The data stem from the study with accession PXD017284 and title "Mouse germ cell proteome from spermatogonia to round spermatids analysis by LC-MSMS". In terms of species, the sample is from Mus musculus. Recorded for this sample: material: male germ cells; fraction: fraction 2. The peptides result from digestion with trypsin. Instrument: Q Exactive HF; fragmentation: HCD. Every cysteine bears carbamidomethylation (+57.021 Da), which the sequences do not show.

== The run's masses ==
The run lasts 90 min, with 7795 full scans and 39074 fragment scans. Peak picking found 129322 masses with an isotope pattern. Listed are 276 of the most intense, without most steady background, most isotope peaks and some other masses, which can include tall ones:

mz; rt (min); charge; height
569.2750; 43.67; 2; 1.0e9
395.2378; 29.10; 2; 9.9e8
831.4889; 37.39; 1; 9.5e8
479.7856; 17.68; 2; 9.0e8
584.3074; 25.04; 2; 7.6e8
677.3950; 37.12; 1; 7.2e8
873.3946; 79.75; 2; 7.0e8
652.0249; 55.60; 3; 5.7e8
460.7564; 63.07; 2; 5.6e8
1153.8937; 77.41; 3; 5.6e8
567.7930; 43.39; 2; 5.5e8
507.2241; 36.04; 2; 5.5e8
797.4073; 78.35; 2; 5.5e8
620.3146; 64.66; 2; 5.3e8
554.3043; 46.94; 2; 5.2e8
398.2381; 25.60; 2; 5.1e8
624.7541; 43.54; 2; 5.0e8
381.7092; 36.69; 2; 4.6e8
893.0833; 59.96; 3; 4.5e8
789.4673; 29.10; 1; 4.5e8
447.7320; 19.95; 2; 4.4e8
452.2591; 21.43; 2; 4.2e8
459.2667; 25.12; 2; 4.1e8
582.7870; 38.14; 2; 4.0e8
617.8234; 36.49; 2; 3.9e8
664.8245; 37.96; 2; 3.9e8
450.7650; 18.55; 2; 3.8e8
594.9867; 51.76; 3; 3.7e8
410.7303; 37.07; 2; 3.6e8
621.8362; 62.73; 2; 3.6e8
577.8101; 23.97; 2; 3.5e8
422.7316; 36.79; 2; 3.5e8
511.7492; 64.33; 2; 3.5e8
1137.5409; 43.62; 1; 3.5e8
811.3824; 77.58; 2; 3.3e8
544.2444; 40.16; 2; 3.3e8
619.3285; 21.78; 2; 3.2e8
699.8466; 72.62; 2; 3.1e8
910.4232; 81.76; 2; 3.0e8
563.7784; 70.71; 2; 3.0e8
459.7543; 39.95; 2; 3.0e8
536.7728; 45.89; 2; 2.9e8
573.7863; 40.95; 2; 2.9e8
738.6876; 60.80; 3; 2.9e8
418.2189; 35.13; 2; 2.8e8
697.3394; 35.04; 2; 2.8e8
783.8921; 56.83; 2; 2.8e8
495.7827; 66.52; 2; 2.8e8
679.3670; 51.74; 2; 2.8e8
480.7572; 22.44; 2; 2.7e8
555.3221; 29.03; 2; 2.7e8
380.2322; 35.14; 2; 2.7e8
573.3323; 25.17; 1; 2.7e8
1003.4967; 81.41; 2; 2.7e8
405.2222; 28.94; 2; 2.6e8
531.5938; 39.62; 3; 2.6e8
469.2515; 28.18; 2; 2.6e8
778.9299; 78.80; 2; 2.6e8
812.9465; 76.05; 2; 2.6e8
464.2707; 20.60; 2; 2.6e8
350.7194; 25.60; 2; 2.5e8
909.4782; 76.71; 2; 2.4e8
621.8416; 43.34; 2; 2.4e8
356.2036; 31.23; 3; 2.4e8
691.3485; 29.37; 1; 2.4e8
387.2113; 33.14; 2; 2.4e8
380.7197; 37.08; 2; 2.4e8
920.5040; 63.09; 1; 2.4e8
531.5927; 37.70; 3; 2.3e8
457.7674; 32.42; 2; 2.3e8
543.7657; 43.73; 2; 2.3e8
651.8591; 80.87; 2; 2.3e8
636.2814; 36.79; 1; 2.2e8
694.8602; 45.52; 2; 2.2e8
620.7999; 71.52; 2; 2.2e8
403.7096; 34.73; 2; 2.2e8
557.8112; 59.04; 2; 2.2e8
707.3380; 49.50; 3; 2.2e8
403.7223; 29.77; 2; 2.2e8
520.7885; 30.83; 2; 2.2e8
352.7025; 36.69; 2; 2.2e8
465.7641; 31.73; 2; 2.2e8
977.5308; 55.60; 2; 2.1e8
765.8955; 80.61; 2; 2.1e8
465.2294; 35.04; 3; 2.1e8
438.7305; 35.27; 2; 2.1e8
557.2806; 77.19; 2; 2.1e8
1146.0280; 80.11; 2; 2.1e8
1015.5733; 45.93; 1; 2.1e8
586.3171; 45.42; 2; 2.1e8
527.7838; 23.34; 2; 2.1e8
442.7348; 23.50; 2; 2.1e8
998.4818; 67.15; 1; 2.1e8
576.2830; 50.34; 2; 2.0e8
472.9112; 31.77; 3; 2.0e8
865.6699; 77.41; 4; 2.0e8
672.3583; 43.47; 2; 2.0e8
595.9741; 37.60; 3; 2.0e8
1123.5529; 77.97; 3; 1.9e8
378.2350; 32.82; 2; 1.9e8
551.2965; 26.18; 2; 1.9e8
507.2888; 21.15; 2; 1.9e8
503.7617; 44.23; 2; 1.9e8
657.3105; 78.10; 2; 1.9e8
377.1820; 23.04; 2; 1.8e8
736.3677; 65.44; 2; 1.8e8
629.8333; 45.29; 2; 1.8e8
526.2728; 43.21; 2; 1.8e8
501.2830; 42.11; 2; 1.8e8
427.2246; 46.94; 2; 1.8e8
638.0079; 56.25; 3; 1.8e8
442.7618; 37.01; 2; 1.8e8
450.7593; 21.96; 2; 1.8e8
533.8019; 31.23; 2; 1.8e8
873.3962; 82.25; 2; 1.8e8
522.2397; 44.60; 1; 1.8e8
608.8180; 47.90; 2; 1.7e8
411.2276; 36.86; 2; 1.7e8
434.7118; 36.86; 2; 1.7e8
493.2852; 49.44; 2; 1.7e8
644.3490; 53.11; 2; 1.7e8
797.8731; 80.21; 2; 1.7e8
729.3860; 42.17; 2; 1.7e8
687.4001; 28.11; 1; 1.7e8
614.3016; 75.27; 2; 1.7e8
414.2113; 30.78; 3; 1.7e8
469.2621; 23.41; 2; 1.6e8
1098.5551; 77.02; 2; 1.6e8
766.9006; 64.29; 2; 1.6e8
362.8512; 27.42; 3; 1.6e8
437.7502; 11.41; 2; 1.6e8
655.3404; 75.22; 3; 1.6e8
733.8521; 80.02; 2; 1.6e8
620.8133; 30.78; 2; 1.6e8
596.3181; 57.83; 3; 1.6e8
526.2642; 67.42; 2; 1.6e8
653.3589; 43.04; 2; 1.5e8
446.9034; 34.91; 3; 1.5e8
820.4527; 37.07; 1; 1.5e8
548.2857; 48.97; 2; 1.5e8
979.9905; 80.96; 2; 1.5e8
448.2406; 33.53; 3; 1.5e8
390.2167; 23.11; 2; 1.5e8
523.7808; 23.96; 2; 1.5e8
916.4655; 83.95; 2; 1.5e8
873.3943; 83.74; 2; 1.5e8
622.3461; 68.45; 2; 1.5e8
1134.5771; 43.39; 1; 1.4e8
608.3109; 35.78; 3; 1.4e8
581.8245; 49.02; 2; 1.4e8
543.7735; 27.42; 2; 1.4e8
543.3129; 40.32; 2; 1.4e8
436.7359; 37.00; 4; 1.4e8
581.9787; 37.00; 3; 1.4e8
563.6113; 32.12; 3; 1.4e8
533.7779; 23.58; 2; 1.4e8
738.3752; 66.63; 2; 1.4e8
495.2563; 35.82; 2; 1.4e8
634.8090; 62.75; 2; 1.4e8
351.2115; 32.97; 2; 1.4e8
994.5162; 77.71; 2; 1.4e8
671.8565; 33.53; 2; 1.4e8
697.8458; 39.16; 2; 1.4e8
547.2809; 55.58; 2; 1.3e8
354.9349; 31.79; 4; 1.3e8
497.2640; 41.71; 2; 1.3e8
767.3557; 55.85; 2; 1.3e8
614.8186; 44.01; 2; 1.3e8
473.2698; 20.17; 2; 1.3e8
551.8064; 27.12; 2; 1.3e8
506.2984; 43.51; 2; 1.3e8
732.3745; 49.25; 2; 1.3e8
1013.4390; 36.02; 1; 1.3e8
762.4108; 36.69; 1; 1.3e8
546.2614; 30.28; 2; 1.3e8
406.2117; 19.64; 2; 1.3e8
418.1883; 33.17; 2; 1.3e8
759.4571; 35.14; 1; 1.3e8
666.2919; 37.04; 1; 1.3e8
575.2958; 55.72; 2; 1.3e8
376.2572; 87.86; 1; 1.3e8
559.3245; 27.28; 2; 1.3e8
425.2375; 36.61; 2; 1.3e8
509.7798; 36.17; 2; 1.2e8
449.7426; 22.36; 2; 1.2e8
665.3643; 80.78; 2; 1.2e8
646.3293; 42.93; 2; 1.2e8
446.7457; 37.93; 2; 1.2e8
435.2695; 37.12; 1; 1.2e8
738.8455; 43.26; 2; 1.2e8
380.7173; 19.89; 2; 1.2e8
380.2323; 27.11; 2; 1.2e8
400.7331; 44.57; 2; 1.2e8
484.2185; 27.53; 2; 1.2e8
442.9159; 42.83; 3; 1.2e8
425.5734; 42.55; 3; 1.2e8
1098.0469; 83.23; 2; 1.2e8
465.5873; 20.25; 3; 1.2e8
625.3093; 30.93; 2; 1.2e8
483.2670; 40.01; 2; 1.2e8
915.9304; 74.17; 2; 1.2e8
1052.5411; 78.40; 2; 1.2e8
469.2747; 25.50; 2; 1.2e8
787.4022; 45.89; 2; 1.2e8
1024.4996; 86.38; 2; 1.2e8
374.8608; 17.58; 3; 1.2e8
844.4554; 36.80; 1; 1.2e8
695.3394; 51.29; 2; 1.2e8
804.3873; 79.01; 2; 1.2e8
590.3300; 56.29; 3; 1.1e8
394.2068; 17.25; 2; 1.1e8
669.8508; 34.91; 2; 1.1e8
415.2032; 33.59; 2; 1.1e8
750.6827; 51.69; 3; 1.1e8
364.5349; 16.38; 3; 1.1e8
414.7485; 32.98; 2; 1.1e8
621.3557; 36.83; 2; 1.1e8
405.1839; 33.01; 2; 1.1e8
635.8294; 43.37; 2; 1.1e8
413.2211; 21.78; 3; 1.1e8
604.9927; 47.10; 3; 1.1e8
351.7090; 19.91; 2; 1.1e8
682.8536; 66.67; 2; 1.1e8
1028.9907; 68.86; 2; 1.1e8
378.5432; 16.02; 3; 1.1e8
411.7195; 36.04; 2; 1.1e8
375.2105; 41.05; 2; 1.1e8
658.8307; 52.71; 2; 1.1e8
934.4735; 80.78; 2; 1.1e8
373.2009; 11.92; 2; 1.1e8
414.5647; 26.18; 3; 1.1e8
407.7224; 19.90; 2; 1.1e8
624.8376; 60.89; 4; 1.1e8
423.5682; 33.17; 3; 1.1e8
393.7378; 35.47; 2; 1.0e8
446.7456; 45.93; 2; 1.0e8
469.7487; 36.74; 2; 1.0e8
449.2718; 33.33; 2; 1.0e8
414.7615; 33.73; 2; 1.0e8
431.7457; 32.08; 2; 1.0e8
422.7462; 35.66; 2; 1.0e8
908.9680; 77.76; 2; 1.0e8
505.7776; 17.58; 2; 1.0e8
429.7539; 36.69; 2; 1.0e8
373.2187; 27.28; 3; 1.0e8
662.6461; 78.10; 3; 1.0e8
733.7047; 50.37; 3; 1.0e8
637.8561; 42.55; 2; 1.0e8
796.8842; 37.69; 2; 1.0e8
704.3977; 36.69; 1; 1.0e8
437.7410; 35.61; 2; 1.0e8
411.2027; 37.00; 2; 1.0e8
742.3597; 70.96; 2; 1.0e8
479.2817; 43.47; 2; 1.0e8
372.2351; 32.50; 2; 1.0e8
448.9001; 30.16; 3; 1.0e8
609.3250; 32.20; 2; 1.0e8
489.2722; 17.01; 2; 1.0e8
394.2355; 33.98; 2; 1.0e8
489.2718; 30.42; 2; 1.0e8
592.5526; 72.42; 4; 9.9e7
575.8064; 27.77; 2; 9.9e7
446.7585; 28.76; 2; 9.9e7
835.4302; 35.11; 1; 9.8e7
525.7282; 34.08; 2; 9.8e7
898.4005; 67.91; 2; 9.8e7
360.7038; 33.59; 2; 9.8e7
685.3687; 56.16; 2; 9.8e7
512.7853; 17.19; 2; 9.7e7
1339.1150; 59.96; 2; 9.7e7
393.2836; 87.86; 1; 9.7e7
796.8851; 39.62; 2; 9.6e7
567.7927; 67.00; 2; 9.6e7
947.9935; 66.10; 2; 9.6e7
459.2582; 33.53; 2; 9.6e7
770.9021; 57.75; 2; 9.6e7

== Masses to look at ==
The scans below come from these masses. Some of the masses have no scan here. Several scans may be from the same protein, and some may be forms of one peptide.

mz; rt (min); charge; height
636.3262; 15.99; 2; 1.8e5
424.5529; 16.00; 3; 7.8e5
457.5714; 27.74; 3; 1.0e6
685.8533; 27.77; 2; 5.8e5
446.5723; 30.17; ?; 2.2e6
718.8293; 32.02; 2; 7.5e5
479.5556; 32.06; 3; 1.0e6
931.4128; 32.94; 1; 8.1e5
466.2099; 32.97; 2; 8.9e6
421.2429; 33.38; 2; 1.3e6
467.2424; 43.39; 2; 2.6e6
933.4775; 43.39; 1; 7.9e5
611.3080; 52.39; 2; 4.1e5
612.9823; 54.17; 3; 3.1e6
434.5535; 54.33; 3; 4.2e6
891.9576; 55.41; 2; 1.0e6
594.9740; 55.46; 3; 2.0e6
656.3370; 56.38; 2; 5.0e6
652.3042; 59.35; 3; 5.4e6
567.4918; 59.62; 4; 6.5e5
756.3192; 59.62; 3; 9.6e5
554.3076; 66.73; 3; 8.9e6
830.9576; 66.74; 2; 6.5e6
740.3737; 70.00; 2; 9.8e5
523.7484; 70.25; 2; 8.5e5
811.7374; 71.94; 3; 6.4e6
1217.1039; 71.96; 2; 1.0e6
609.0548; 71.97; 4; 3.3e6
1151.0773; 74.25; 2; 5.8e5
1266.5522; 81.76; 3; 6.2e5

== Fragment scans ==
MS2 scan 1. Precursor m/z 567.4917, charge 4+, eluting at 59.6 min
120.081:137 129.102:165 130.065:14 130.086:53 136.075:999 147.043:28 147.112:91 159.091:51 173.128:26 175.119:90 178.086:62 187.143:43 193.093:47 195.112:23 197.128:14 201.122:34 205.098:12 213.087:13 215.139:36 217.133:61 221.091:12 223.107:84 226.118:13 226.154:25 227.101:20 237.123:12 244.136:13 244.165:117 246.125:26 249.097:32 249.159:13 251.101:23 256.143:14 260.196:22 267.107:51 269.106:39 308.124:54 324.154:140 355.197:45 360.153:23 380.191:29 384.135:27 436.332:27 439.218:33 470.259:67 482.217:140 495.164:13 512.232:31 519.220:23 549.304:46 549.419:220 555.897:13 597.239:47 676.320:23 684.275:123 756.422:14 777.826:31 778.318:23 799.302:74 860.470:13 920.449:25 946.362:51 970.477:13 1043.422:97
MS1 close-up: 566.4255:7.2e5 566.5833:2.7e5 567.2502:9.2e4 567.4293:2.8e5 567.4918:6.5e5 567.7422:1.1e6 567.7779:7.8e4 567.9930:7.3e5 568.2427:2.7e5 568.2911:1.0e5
Top hit: YSGYLEHMDKPFDSN(deam)CFR
Probability correct: 99%
What each peak is:
y1	175.12
y3	482.22
y4	597.24
y5	684.28
y6	799.30
y7	946.36
y8	1043.42
y12(2+)	777.83
b2	251.10
b3	308.12
a2	223.11
internal GY	221.09
internal KP	226.15
internal EH-H2O	249.10
internal EH	267.11
internal HM	269.11
internal PFD	360.15
internal LEH	380.19
internal HMD	384.14
F immonium	120.08
Y immonium	136.08

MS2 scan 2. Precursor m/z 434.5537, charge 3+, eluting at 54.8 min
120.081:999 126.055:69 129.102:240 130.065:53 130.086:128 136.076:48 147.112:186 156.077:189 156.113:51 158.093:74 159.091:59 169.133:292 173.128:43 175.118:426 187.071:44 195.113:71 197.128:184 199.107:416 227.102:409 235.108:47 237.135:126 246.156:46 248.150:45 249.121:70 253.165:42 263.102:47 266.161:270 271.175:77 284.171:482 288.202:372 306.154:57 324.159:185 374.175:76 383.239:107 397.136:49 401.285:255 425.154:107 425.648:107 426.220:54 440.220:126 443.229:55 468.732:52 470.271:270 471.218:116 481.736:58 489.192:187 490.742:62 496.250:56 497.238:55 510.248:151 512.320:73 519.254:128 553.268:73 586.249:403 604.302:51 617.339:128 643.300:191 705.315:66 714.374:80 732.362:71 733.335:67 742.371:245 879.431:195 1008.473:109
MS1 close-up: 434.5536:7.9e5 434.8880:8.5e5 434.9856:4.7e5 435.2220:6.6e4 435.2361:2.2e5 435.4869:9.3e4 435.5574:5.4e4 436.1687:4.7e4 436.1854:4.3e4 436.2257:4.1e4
Top hit: VPPEFDFSVHK
Probability correct: 99%
What each peak is:
y1	147.11
y2	284.17
y3	383.24
y4	470.27
y5	617.34
y6	732.36
y7	879.43
y7(2+)	440.22
y8	1008.47
y9(2+)	553.27
b2	197.13
y1-H2O	129.10
y1-NH3	130.09
y2-H2O	266.16
a2	169.13
internal PEFD	489.19
internal PPEFD	586.25
F immonium	120.08

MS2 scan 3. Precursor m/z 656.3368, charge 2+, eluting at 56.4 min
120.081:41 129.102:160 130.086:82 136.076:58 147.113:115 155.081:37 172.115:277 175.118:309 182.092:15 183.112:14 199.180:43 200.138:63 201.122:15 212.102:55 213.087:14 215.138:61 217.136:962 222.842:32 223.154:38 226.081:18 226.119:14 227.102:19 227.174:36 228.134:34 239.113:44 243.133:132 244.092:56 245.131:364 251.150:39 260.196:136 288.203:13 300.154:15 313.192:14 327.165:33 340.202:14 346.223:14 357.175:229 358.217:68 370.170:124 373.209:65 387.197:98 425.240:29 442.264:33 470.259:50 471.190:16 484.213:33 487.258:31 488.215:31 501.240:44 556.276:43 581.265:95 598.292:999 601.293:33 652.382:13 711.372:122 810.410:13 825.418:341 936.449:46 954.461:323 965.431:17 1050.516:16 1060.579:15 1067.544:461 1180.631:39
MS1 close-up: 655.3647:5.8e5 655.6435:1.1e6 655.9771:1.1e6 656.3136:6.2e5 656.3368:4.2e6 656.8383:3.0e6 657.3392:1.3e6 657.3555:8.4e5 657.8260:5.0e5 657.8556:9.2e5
Top hit: MILENIPNPDR
Probability correct: 99%
What each peak is:
y1	175.12
y3	387.20
y4	501.24
y5	598.29
y6	711.37
y7	825.42
y8	954.46
y9	1067.54
y10	1180.63
b2	245.13
b3	358.22
b4	487.26
b5	601.29
y3-NH3	370.17
y4-NH3	484.21
y5-NH3	581.27
y8-H2O	936.45
y9-NH3	1050.52
b3-H2O	340.20
a2	217.14
internal IL-CO	199.18
internal NI-CO	200.14
internal PN	212.10
internal PD	213.09
internal LE-CO	215.14
internal EN-H2O	226.08
internal IL	227.17
internal NI	228.13
internal LE	243.13
internal EN	244.09
internal LEN	357.18
internal ILEN	470.26

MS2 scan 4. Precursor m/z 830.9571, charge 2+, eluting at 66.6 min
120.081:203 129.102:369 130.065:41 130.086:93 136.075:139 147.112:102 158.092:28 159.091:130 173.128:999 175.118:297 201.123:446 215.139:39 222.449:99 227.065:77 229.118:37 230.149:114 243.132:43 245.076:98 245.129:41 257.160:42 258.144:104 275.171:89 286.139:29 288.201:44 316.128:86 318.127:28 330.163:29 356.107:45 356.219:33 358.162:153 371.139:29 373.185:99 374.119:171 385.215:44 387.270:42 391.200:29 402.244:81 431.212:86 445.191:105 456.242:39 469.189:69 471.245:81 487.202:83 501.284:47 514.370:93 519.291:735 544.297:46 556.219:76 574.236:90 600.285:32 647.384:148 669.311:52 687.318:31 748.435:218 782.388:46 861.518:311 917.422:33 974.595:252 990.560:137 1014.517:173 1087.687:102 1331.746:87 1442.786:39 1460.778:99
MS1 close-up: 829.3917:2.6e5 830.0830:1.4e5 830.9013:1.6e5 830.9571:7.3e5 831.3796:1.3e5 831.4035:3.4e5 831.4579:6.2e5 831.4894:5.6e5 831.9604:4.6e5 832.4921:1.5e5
Top hit: TVEDELLLTKPFQK
Probability correct: 99%
What each peak is:
y1	147.11
y2	275.17
y4	519.29
y5	647.38
y6	748.44
y7	861.52
y8	974.60
y9	1087.69
y11	1331.75
y12	1460.78
b2	201.12
b3	330.16
b4	445.19
b5	574.24
b6	687.32
b9	1014.52
y1-H2O	129.10
y1-NH3	130.09
y2-H2O	257.16
y2-NH3	258.14
y4-H2O	501.28
y12-H2O	1442.79
b5-H2O	556.22
b6-H2O	669.31
b7-H2O	782.39
a2	173.13
internal LT	215.14
internal ED-H2O	227.07
internal VE	229.12
internal TK	230.15
internal EL	243.13
internal ED	245.08
internal PF	245.13
internal EDE-H2O	356.11
internal ELL	356.22
internal DEL	358.16
internal PFQ	373.19
internal EDE	374.12
internal DELL	471.25
internal EDEL	487.20
F immonium	120.08

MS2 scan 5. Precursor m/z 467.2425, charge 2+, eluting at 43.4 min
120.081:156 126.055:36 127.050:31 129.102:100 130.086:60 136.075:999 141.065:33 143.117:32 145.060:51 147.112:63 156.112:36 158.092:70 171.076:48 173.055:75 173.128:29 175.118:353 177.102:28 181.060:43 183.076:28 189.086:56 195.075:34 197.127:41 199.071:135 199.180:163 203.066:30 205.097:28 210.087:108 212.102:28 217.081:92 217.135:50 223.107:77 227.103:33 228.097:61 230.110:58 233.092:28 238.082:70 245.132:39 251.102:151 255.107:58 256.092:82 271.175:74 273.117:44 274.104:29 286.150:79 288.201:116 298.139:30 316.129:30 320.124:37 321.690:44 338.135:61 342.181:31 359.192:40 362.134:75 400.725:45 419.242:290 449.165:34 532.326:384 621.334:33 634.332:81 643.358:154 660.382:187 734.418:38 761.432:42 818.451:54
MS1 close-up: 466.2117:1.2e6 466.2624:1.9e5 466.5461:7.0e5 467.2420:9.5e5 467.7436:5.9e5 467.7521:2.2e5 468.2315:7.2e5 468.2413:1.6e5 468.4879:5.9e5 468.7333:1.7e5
Top hit: N(deam)GTQLMIR
Probability correct: 99%
What each peak is:
y1	175.12
y2	288.20
y3	419.24
y4	532.33
y5	660.38
y6	761.43
y7	818.45
b2	173.06
b3	274.10
y1-NH3	158.09
y2-NH3	271.18
y5-NH3	643.36
y7-H2O(2+)	400.73
b3-H2O	256.09
a2	145.06

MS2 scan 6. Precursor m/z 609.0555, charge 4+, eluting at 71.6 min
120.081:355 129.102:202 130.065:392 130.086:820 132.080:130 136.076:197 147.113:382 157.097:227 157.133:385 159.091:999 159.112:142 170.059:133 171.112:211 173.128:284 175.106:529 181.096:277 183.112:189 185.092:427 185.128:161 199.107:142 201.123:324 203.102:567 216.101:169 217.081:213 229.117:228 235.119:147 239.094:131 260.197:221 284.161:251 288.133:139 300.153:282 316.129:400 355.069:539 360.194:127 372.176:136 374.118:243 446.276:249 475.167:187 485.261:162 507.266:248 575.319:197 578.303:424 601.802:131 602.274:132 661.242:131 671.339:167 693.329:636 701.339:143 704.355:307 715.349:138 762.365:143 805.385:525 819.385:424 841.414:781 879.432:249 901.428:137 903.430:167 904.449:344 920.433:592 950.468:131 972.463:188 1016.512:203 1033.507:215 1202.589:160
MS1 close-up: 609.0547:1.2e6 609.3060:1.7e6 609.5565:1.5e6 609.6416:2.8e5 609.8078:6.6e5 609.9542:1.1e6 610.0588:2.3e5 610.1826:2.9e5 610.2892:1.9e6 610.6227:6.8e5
Top hit: TTVTEPHHIWPTLTDEEWIK
Probability correct: 99%
What each peak is:
y1	147.11
y2	260.20
y3	446.28
y4	575.32
y5	704.36
y6	819.39
y7	920.43
y8	1033.51
b2	203.10
b8	903.43
b9	1016.51
b10	1202.59
b10(2+)	601.80
y1-H2O	129.10
y1-NH3	130.09
b2-H2O	185.09
b3-H2O	284.16
a2	175.11
internal PHH	372.18
internal DEE	374.12
internal TDEE	475.17
internal PHHI	485.26
internal PHHIW	671.34
W immonium	159.09

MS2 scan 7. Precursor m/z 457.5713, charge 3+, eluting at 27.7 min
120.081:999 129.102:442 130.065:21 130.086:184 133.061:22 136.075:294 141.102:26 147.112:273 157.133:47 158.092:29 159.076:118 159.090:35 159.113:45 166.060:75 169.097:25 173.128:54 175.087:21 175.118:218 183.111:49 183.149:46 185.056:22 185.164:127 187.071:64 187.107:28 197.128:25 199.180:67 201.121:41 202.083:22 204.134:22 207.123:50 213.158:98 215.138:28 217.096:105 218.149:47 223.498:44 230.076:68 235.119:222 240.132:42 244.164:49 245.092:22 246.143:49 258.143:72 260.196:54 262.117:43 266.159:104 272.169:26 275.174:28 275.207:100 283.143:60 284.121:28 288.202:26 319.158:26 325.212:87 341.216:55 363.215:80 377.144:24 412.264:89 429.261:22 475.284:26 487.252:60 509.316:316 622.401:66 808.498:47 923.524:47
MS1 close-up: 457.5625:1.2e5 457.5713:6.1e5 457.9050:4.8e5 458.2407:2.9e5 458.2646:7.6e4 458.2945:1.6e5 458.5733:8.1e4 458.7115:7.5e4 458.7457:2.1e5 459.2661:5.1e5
Top hit: FNDADSVLPHKK
Probability correct: 99%
What each peak is:
y1	147.11
y2	275.21
y3	412.26
y4	509.32
y5	622.40
y7	808.50
y8	923.52
b2	262.12
b3	377.14
y1-H2O	129.10
y1-NH3	130.09
b2-NH3	245.09
F immonium	120.08

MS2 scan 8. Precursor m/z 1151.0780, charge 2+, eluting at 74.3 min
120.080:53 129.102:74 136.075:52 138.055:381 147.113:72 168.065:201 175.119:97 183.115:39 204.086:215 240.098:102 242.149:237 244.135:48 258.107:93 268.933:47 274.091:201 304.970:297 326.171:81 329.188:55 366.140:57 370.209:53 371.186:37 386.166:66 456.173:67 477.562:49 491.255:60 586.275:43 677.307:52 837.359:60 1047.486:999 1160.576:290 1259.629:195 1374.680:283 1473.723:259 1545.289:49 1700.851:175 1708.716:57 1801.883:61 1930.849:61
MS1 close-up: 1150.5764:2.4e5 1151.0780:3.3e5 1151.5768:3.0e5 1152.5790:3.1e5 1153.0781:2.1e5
Top hit: not identified

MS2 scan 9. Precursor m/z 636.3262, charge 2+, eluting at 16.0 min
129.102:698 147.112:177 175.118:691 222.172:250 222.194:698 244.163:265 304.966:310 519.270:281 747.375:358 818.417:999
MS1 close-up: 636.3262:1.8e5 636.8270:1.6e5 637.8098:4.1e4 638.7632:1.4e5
Top hit: KSTHAVELACR
Probability correct: 90%
What each peak is:
y1	175.12
y4	519.27
y6	747.38
y7	818.42

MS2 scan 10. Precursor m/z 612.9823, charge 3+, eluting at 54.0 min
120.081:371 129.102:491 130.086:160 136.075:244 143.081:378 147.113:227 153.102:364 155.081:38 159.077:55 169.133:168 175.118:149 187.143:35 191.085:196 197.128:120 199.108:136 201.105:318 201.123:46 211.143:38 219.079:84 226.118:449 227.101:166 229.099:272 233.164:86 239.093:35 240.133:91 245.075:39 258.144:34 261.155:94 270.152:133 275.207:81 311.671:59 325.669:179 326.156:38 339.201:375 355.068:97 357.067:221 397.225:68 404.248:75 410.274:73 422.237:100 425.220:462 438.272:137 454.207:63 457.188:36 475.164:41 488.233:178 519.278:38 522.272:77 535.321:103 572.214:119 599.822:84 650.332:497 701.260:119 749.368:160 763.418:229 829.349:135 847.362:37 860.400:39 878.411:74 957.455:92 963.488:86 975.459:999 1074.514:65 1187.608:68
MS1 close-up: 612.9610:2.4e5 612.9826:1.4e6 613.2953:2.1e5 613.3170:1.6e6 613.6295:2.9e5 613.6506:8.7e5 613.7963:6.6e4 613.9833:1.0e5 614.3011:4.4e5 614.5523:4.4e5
Top hit: PMPVPQLVPETEDEKK
Probability correct: 99%
What each peak is:
y1	147.11
y2	275.21
y3	404.25
y4	519.28
y6	749.37
y7	878.41
y8	975.46
y8(2+)	488.23
y9	1074.51
y10	1187.61
b2	229.10
b3	326.16
b4	425.22
b5	522.27
b6	650.33
b7	763.42
y1-H2O	129.10
y1-NH3	130.09
y7-H2O	860.40
y8-H2O	957.46
a2	201.11
a4	397.23
internal PV-CO	169.13
internal PV	197.13
internal PE-CO	199.11
internal PQ	226.12
internal PE	227.10
internal EK-H2O	240.13
internal ED	245.08
internal EK	258.14
internal PQL	339.20
internal PVPQ	422.24
internal VPQL	438.27
internal PETE	457.19
internal ETED	475.16
internal PVPQL	535.32
internal PETED	572.21
internal PETEDE	701.26

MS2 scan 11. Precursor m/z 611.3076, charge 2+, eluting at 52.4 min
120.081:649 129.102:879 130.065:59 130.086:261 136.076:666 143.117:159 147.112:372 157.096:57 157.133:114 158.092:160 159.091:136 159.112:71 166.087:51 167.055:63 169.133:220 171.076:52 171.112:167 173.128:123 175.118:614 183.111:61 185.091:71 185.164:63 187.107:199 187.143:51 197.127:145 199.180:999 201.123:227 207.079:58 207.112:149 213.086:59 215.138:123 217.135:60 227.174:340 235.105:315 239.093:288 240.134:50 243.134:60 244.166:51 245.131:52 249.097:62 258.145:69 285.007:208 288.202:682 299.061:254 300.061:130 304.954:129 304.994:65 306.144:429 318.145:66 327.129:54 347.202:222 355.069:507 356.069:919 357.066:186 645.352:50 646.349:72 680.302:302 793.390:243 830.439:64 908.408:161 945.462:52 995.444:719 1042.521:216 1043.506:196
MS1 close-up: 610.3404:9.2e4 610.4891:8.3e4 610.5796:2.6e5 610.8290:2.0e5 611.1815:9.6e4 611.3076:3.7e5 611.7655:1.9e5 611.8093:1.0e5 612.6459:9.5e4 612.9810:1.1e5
Top hit: LLSDLSMDTAR
Probability correct: 99%
What each peak is:
y1	175.12
y3	347.20
y6	680.30
y7	793.39
y8	908.41
y9	995.44
b2	227.17
y1-NH3	158.09
a2	199.18

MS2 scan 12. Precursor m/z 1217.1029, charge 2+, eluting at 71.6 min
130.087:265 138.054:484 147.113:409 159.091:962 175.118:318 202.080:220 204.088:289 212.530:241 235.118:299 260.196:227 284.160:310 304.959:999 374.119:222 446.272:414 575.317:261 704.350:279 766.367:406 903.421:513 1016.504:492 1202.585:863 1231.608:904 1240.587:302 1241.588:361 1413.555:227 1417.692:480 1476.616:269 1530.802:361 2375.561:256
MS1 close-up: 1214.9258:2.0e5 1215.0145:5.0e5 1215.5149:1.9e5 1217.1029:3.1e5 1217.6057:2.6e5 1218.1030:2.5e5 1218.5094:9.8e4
The same neutral mass as scan 6, at another charge and at about the same time. Recurring here: scan 6's b8, b9, b10, y1, y2, y3, y4 and y5.
Top hit: TTVTEPHHIWPTLTDEEWIK
Probability correct: 90%
What each peak is:
y1	147.11
y2	260.20
y3	446.27
y4	575.32
y5	704.35
y10	1231.61
y11	1417.69
y12	1530.80
b7	766.37
b8	903.42
b9	1016.50
b10	1202.59
y1-NH3	130.09
b3-H2O	284.16
internal PH	235.12
internal DEE	374.12
W immonium	159.09

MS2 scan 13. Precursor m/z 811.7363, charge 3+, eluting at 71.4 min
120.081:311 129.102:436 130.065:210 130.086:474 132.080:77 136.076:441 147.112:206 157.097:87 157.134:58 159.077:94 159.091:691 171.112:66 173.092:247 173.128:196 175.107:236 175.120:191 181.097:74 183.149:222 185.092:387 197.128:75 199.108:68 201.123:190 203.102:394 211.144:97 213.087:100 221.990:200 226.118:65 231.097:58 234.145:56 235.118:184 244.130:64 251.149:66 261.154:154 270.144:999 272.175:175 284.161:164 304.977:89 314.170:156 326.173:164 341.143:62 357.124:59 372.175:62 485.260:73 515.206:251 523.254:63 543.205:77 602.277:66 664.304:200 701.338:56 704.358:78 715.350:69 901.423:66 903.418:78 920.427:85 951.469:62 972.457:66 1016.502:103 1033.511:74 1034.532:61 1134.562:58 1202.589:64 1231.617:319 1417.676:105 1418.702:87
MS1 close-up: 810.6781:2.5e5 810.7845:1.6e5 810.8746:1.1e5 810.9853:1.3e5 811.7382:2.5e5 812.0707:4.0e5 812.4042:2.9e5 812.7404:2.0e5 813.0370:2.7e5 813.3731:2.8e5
Same neutral mass as scan 12, in a different charge state and at about the same time. Recurring here: scan 12's b8, b9, b10, y1, y5, y10 and y11.
Top hit: TTVTEPHHIWPTLTDEEWIK
Probability correct: 99%
What each peak is:
y1	147.11
y5	704.36
y7	920.43
y8	1033.51
y9	1134.56
y10	1231.62
y11	1417.68
y15(2+)	951.47
b2	203.10
b8	903.42
b9	1016.50
b10	1202.59
y1-H2O	129.10
y1-NH3	130.09
b2-H2O	185.09
b3-H2O	284.16
a2	175.11
internal PHH	372.18
internal PHHI	485.26
W immonium	159.09

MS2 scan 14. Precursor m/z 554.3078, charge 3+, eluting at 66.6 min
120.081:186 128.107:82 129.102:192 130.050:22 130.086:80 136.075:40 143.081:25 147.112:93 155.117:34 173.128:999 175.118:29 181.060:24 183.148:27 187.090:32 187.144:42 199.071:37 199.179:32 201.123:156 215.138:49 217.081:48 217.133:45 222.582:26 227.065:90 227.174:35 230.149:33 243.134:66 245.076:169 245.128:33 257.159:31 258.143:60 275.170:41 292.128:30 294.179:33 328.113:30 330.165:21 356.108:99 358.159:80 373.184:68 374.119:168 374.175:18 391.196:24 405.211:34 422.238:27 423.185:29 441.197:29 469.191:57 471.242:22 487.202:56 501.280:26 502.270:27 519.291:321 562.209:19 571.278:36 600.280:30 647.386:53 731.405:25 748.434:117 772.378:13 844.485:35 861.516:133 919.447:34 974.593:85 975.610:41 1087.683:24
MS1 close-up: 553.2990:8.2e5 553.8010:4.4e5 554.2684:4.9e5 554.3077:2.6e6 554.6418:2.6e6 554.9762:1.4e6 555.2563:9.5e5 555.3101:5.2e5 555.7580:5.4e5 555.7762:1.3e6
Same neutral mass as scan 4, at another charge and at about the same time. The peaks in common include that scan's y1, y2, y4, y5, y6, y7, y8 and y9.
Top hit: TVEDELLLTKPFQK
Probability correct: 99%
What each peak is:
y1	147.11
y2	275.17
y3	422.24
y4	519.29
y5	647.39
y6	748.43
y7	861.52
y8	974.59
y9	1087.68
b2	201.12
b3	330.17
y1-H2O	129.10
y1-NH3	130.09
y2-H2O	257.16
y2-NH3	258.14
y3-NH3	405.21
y4-H2O	501.28
y6-NH3	731.41
y7-NH3	844.49
a2	173.13
internal LT-CO	187.14
internal LL-CO	199.18
internal LT	215.14
internal ED-CO	217.08
internal PF-CO	217.13
internal ED-H2O	227.07
internal LL	227.17
internal TK	230.15
internal EL	243.13
internal ED	245.08
internal PF	245.13
internal EDE-H2O	356.11
internal DEL	358.16
internal PFQ	373.18
internal EDE	374.12
internal DELL	471.24
internal EDEL	487.20
F immonium	120.08

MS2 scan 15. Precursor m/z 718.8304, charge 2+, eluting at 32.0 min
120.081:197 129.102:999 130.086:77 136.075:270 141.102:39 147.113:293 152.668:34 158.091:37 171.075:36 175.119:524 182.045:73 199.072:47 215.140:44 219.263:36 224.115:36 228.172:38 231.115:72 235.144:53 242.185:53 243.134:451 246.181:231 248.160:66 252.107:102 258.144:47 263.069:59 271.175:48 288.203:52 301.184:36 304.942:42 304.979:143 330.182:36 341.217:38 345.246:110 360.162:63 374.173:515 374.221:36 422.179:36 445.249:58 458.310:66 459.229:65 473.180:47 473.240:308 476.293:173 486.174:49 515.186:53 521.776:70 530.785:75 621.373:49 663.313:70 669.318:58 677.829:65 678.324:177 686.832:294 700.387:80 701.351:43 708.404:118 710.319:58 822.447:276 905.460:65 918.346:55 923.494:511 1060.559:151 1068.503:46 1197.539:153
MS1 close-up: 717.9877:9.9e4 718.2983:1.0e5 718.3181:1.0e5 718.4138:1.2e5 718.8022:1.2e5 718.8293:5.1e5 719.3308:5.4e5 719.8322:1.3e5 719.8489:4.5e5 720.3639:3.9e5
Top hit: DM(ox)NHTNSYGIIR
Probability correct: 99%
What each peak is:
y1	175.12
y2	288.20
y4	458.31
y5	621.37
y6	708.40
y7	822.45
y8	923.49
y9	1060.56
y9(2+)	530.79
b2	263.07
y1-NH3	158.09
y2-NH3	271.18
y9-H2O(2+)	521.78
b2-CH4SO	199.07
precursor-CH4SO(2+)	686.83
precursor-NH3(2+)	710.32
Y immonium	136.08

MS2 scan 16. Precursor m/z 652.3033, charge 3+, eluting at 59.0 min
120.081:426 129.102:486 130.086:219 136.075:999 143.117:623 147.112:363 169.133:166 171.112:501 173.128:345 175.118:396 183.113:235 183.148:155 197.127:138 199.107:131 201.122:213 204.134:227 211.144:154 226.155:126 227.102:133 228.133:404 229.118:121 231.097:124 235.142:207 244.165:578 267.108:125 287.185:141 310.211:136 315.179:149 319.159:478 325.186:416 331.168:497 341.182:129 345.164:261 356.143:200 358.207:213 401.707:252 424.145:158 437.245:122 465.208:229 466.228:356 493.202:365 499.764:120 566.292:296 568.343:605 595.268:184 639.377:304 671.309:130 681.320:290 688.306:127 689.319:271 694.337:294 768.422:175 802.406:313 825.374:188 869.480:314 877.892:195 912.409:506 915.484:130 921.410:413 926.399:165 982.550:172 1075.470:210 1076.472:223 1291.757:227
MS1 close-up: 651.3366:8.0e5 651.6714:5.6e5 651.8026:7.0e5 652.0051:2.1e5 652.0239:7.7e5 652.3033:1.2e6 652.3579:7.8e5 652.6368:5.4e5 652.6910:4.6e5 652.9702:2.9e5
Top hit: ISTMRPDIDNMDEYVR
Probability correct: 90%
What each peak is:
y1	175.12
y3	437.25
y4	566.29
y5	681.32
y7	926.40
y14(2+)	877.89
y15(2+)	921.41
b2	201.12
y15-H2O(2+)	912.41
b2-H2O	183.11
a2	173.13
Y immonium	136.08

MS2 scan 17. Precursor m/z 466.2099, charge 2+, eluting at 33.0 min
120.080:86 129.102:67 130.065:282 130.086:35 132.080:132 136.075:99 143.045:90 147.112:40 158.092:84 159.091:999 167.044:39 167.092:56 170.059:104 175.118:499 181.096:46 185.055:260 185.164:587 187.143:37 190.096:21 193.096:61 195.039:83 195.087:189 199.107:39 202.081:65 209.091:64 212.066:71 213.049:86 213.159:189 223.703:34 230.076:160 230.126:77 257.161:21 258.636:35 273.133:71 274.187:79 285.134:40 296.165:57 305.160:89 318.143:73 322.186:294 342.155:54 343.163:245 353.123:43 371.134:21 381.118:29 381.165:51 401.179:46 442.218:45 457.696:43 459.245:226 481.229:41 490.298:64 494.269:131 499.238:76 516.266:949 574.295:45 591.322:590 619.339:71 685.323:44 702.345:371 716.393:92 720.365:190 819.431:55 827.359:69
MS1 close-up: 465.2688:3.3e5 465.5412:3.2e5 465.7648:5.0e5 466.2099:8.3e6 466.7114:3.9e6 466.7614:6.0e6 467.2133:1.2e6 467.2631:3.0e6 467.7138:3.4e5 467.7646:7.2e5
Top hit: DNWGHFR
Probability correct: 99%
What each peak is:
y1	175.12
y2	322.19
y3	459.25
y4	516.27
y4(2+)	258.64
y5	702.35
b2	230.08
y1-NH3	158.09
y2-NH3	305.16
y3-NH3	442.22
y4-NH3	499.24
y5-NH3	685.32
y5-NH3(2+)	343.16
b2-H2O	212.07
b2-NH3	213.05
a2	202.08
precursor-NH3(2+)	457.70
internal GH-CO	167.09
internal GH	195.09
internal HF	285.13
internal GHF	342.16
internal WGH	381.17
F immonium	120.08
W immonium	159.09

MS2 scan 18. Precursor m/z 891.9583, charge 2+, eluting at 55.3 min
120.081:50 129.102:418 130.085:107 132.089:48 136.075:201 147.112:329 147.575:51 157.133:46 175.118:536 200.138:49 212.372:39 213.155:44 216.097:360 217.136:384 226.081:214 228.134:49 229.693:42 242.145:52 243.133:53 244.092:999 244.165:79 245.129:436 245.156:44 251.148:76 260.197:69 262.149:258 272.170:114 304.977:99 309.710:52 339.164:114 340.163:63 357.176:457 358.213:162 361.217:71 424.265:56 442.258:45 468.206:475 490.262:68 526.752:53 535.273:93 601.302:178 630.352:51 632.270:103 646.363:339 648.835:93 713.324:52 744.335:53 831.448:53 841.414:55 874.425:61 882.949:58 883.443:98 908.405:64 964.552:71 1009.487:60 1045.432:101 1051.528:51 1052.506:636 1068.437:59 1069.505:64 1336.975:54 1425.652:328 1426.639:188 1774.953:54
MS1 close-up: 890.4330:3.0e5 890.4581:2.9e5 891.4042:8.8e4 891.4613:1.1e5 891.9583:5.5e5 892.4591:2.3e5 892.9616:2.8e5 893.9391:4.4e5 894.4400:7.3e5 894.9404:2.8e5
Compared with scan 3, this peptide measures about 471.24 Da heavier. The peaks in common include scan 3's b2, b3, b5 and y1.
Top hit: MILENIPNPDREVSR
Probability correct: 99%
What each peak is:
y1	175.12
y2	262.15
y3	361.22
y4	490.26
y5	646.36
y9(2+)	535.27
y11(2+)	648.84
b2	245.13
b3	358.21
b5	601.30
y7-NH3	841.41
y9-H2O	1051.53
y9-NH3	1052.51
y9-NH3(2+)	526.75
a2	217.14
precursor-H2O(2+)	882.95
precursor-NH3(2+)	883.44
internal LEN-H2O	339.16
internal LEN	357.18

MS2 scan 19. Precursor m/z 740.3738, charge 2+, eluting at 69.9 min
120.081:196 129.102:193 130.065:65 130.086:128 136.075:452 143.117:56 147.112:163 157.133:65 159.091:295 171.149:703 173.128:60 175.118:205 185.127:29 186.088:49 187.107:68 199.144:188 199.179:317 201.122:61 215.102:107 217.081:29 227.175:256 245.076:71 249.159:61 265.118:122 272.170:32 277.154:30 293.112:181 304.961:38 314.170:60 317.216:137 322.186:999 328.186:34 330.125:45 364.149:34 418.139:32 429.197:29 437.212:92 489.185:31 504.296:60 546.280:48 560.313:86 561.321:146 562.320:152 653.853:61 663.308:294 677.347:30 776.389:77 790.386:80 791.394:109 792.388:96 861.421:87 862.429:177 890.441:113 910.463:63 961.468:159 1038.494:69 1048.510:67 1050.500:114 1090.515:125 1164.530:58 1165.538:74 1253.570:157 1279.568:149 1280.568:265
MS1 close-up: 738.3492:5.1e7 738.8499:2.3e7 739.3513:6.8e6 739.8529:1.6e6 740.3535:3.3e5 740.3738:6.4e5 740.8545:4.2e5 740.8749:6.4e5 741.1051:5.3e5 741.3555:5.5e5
Top hit: LLYEANLPEN(deam)FR
Probability correct: 99%
What each peak is:
y1	175.12
y2	322.19
y3	437.21
y5	663.31
y6	776.39
y7	890.44
y8	961.47
y9	1090.52
y10	1253.57
b2	227.18
a2	199.18
internal YEA	364.15
F immonium	120.08
Y immonium	136.08

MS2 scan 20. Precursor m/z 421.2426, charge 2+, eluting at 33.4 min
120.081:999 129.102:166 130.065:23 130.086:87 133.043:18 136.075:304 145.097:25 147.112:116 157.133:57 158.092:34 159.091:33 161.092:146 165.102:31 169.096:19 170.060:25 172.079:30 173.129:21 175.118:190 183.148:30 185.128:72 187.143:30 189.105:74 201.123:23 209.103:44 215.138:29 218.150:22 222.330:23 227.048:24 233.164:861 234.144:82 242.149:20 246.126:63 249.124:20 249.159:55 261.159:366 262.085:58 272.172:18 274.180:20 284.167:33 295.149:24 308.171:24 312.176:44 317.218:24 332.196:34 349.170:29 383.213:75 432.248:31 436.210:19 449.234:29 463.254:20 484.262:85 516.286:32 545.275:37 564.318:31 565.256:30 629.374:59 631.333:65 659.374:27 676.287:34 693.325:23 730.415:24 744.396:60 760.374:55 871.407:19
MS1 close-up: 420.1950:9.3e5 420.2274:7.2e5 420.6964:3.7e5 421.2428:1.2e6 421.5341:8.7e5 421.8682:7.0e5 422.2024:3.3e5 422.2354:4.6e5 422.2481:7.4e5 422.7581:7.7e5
Top hit: unidentified

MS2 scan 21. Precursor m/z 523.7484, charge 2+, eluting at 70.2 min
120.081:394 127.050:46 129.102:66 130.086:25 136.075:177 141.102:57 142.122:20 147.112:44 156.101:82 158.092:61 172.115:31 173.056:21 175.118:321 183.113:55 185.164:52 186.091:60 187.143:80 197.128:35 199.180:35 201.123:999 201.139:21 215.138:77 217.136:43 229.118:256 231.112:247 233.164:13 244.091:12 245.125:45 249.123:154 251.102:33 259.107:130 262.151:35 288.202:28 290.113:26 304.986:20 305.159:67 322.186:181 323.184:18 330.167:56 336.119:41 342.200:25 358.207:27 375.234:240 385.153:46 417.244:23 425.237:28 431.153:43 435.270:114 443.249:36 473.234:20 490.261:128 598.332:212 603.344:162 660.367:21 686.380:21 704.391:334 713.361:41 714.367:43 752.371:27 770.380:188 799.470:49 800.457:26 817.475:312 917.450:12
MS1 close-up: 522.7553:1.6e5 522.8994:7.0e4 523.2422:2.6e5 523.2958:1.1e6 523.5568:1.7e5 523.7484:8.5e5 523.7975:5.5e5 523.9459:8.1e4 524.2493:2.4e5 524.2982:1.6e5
Top hit: EFGN(deam)YLFR
Probability correct: 99%
What each peak is:
y1	175.12
y2	322.19
y3	435.27
y4	598.33
y5	713.36
y6	770.38
y7	917.45
y1-NH3	158.09
y2-NH3	305.16
b2-H2O	259.11
b4-H2O	431.15
a2	249.12
internal GN(deam)Y	336.12
F immonium	120.08
Y immonium	136.08

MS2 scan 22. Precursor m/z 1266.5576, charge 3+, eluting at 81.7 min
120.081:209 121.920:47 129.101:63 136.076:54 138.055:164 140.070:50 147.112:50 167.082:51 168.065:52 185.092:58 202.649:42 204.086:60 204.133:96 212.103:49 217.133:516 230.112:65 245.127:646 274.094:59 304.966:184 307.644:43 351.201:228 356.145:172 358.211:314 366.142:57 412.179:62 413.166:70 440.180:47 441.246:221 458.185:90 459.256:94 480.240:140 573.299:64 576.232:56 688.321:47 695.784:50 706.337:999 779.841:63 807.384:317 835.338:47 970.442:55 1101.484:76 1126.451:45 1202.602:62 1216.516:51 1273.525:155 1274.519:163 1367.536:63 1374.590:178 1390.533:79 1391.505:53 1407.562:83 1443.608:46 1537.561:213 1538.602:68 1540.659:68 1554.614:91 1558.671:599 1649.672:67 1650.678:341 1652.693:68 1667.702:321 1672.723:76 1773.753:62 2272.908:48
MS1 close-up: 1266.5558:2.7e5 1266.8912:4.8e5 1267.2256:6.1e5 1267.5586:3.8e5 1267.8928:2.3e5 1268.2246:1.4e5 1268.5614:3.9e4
Top hit: QTAEYMQTHSDDFLPFLTNPSTGDMYTPEEFGK
Probability correct: 99%
What each peak is:
y1	147.11
y2	204.13
y3	351.20
y4	480.24
y6	706.34
y7	807.38
y8	970.44
y9	1101.48
y10	1216.52
y11	1273.53
y12	1374.59
y14	1558.67
y14(2+)	779.84
y15	1672.72
y16	1773.75
b2	230.11
b12	1407.56
b13	1554.61
b14	1667.70
y1-H2O	129.10
y6-H2O	688.32
y13-H2O	1443.61
y14-H2O	1540.66
b2-H2O	212.10
b4-H2O	412.18
b4-NH3	413.17
b5-NH3	576.23
b7-NH3	835.34
b11-H2O	1274.52
b12-NH3	1390.53
b13-NH3	1537.56
b14-H2O	1649.67
b14-NH3	1650.68
internal PS-H2O	167.08
internal PS	185.09
internal PF-CO	217.13
internal PF	245.13
internal PEE	356.15
internal FLP	358.21
internal PSTGD	458.19
internal PFLT	459.26
internal PFLTN	573.30
F immonium	120.08
Y immonium	136.08

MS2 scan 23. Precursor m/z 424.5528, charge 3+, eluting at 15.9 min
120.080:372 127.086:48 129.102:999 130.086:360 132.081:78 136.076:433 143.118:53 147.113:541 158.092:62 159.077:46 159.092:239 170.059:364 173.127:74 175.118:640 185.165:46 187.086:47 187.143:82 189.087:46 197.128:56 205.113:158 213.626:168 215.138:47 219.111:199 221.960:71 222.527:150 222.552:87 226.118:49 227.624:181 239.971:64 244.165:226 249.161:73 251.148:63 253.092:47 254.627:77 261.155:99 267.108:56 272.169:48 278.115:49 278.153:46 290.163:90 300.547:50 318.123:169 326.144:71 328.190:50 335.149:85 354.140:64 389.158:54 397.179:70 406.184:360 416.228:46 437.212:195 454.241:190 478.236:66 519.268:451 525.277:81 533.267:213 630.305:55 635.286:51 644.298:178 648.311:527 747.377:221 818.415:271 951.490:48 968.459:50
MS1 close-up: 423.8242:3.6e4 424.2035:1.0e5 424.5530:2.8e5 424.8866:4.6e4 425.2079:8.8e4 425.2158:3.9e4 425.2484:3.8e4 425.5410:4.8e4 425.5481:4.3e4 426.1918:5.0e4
The same neutral mass as scan 9, in a different charge state and at about the same time. Recurring here: that scan's y1, y4, y6 and y7.
Top hit: KSTHAVELACR
Probability correct: 99%
What each peak is:
y1	175.12
y2	335.15
y3	406.18
y4	519.27
y5	648.31
y6	747.38
y7	818.42
y8(2+)	478.24
b3(2+)	159.09
b4	454.24
b4(2+)	227.62
b5	525.28
y1-NH3	158.09
y2-NH3	318.12
y3-NH3	389.16
y5-H2O	630.31
b4-NH3	437.21
b4-NH3(2+)	219.11
b5-NH3(2+)	254.63
internal ST	189.09
internal STH	326.14
internal STHA	397.18

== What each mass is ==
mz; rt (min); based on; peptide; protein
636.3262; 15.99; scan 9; KSTHAVELACR; Atxn10
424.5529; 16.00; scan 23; KSTHAVELACR; Atxn10
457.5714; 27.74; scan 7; FNDADSVLPHKK; Tdp1
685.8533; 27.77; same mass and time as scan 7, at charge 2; FNDADSVLPHKK; Tdp1
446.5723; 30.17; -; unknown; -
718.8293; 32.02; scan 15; DM(ox)NHTNSYGIIR; Prpf8
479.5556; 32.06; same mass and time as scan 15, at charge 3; DM(ox)NHTNSYGIIR; Prpf8
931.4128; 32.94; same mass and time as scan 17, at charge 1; DNWGHFR; Tdp1
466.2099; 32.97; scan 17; DNWGHFR; Tdp1
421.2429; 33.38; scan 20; unknown; -
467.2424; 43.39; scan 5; N(deam)GTQLMIR; Tdp1
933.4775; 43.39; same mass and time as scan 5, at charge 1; N(deam)GTQLMIR; Tdp1
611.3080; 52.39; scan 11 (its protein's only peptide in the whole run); LLSDLSMDTAR; Ccdc14 (rests on one peptide)
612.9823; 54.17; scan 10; PMPVPQLVPETEDEKK; Acot7
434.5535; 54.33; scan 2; VPPEFDFSVHK; Naa35
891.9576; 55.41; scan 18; MILENIPNPDREVSR; Naa35
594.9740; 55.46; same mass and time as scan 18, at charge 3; MILENIPNPDREVSR; Naa35
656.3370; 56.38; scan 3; MILENIPNPDR; Naa35
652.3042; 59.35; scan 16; ISTMRPDIDNMDEYVR; Sf3b1
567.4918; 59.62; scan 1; YSGYLEHMDKPFDSN(deam)CFR; Fkbp6
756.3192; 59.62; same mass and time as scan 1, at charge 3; YSGYLEHMDKPFDSN(deam)CFR; Fkbp6
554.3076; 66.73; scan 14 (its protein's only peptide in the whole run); TVEDELLLTKPFQK; Fra10ac1 (rests on one peptide)
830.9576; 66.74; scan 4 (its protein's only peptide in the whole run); TVEDELLLTKPFQK; Fra10ac1 (rests on one peptide)
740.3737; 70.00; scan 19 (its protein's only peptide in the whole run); LLYEANLPEN(deam)FR; Smap1 (rests on one peptide)
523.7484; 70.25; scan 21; EFGN(deam)YLFR; Fkbp6
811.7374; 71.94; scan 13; TTVTEPHHIWPTLTDEEWIK; Prpf8
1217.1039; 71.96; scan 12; TTVTEPHHIWPTLTDEEWIK; Prpf8
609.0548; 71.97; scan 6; TTVTEPHHIWPTLTDEEWIK; Prpf8
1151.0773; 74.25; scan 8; unknown; -
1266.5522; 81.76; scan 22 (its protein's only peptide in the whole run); QTAEYMQTHSDDFLPFLTNPSTGDMYTPEEFGK; Otud6b (rests on one peptide)

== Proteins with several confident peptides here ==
- Scans 1 and 21: 2 peptides of Inactive peptidyl-prolyl cis-trans isomerase FKBP6 (Fkbp6, Q91XW8). These scans cover residues 61-78 and 176-183 of its 327 residues.
- Scans 2, 3 and 18: 3 peptides of N-alpha-acetyltransferase 35, NatC auxiliary subunit (Naa35, Q6PHQ8). These scans cover residues 668-682 and 707-717 of its 725 residues.
- Scans 5, 7 and 17: 3 peptides of Tyrosyl-DNA phosphodiesterase 1 (Tdp1, Q8BJ37). These scans cover residues 65-76, 369-375 and 529-536 of its 609 residues.
- Scans 6, 12, 13 and 15: 2 peptides of Pre-mRNA-processing-splicing factor 8 (Prpf8, Q99PV0). These scans cover residues 1021-1032 and 1959-1978 of its 2335 residues.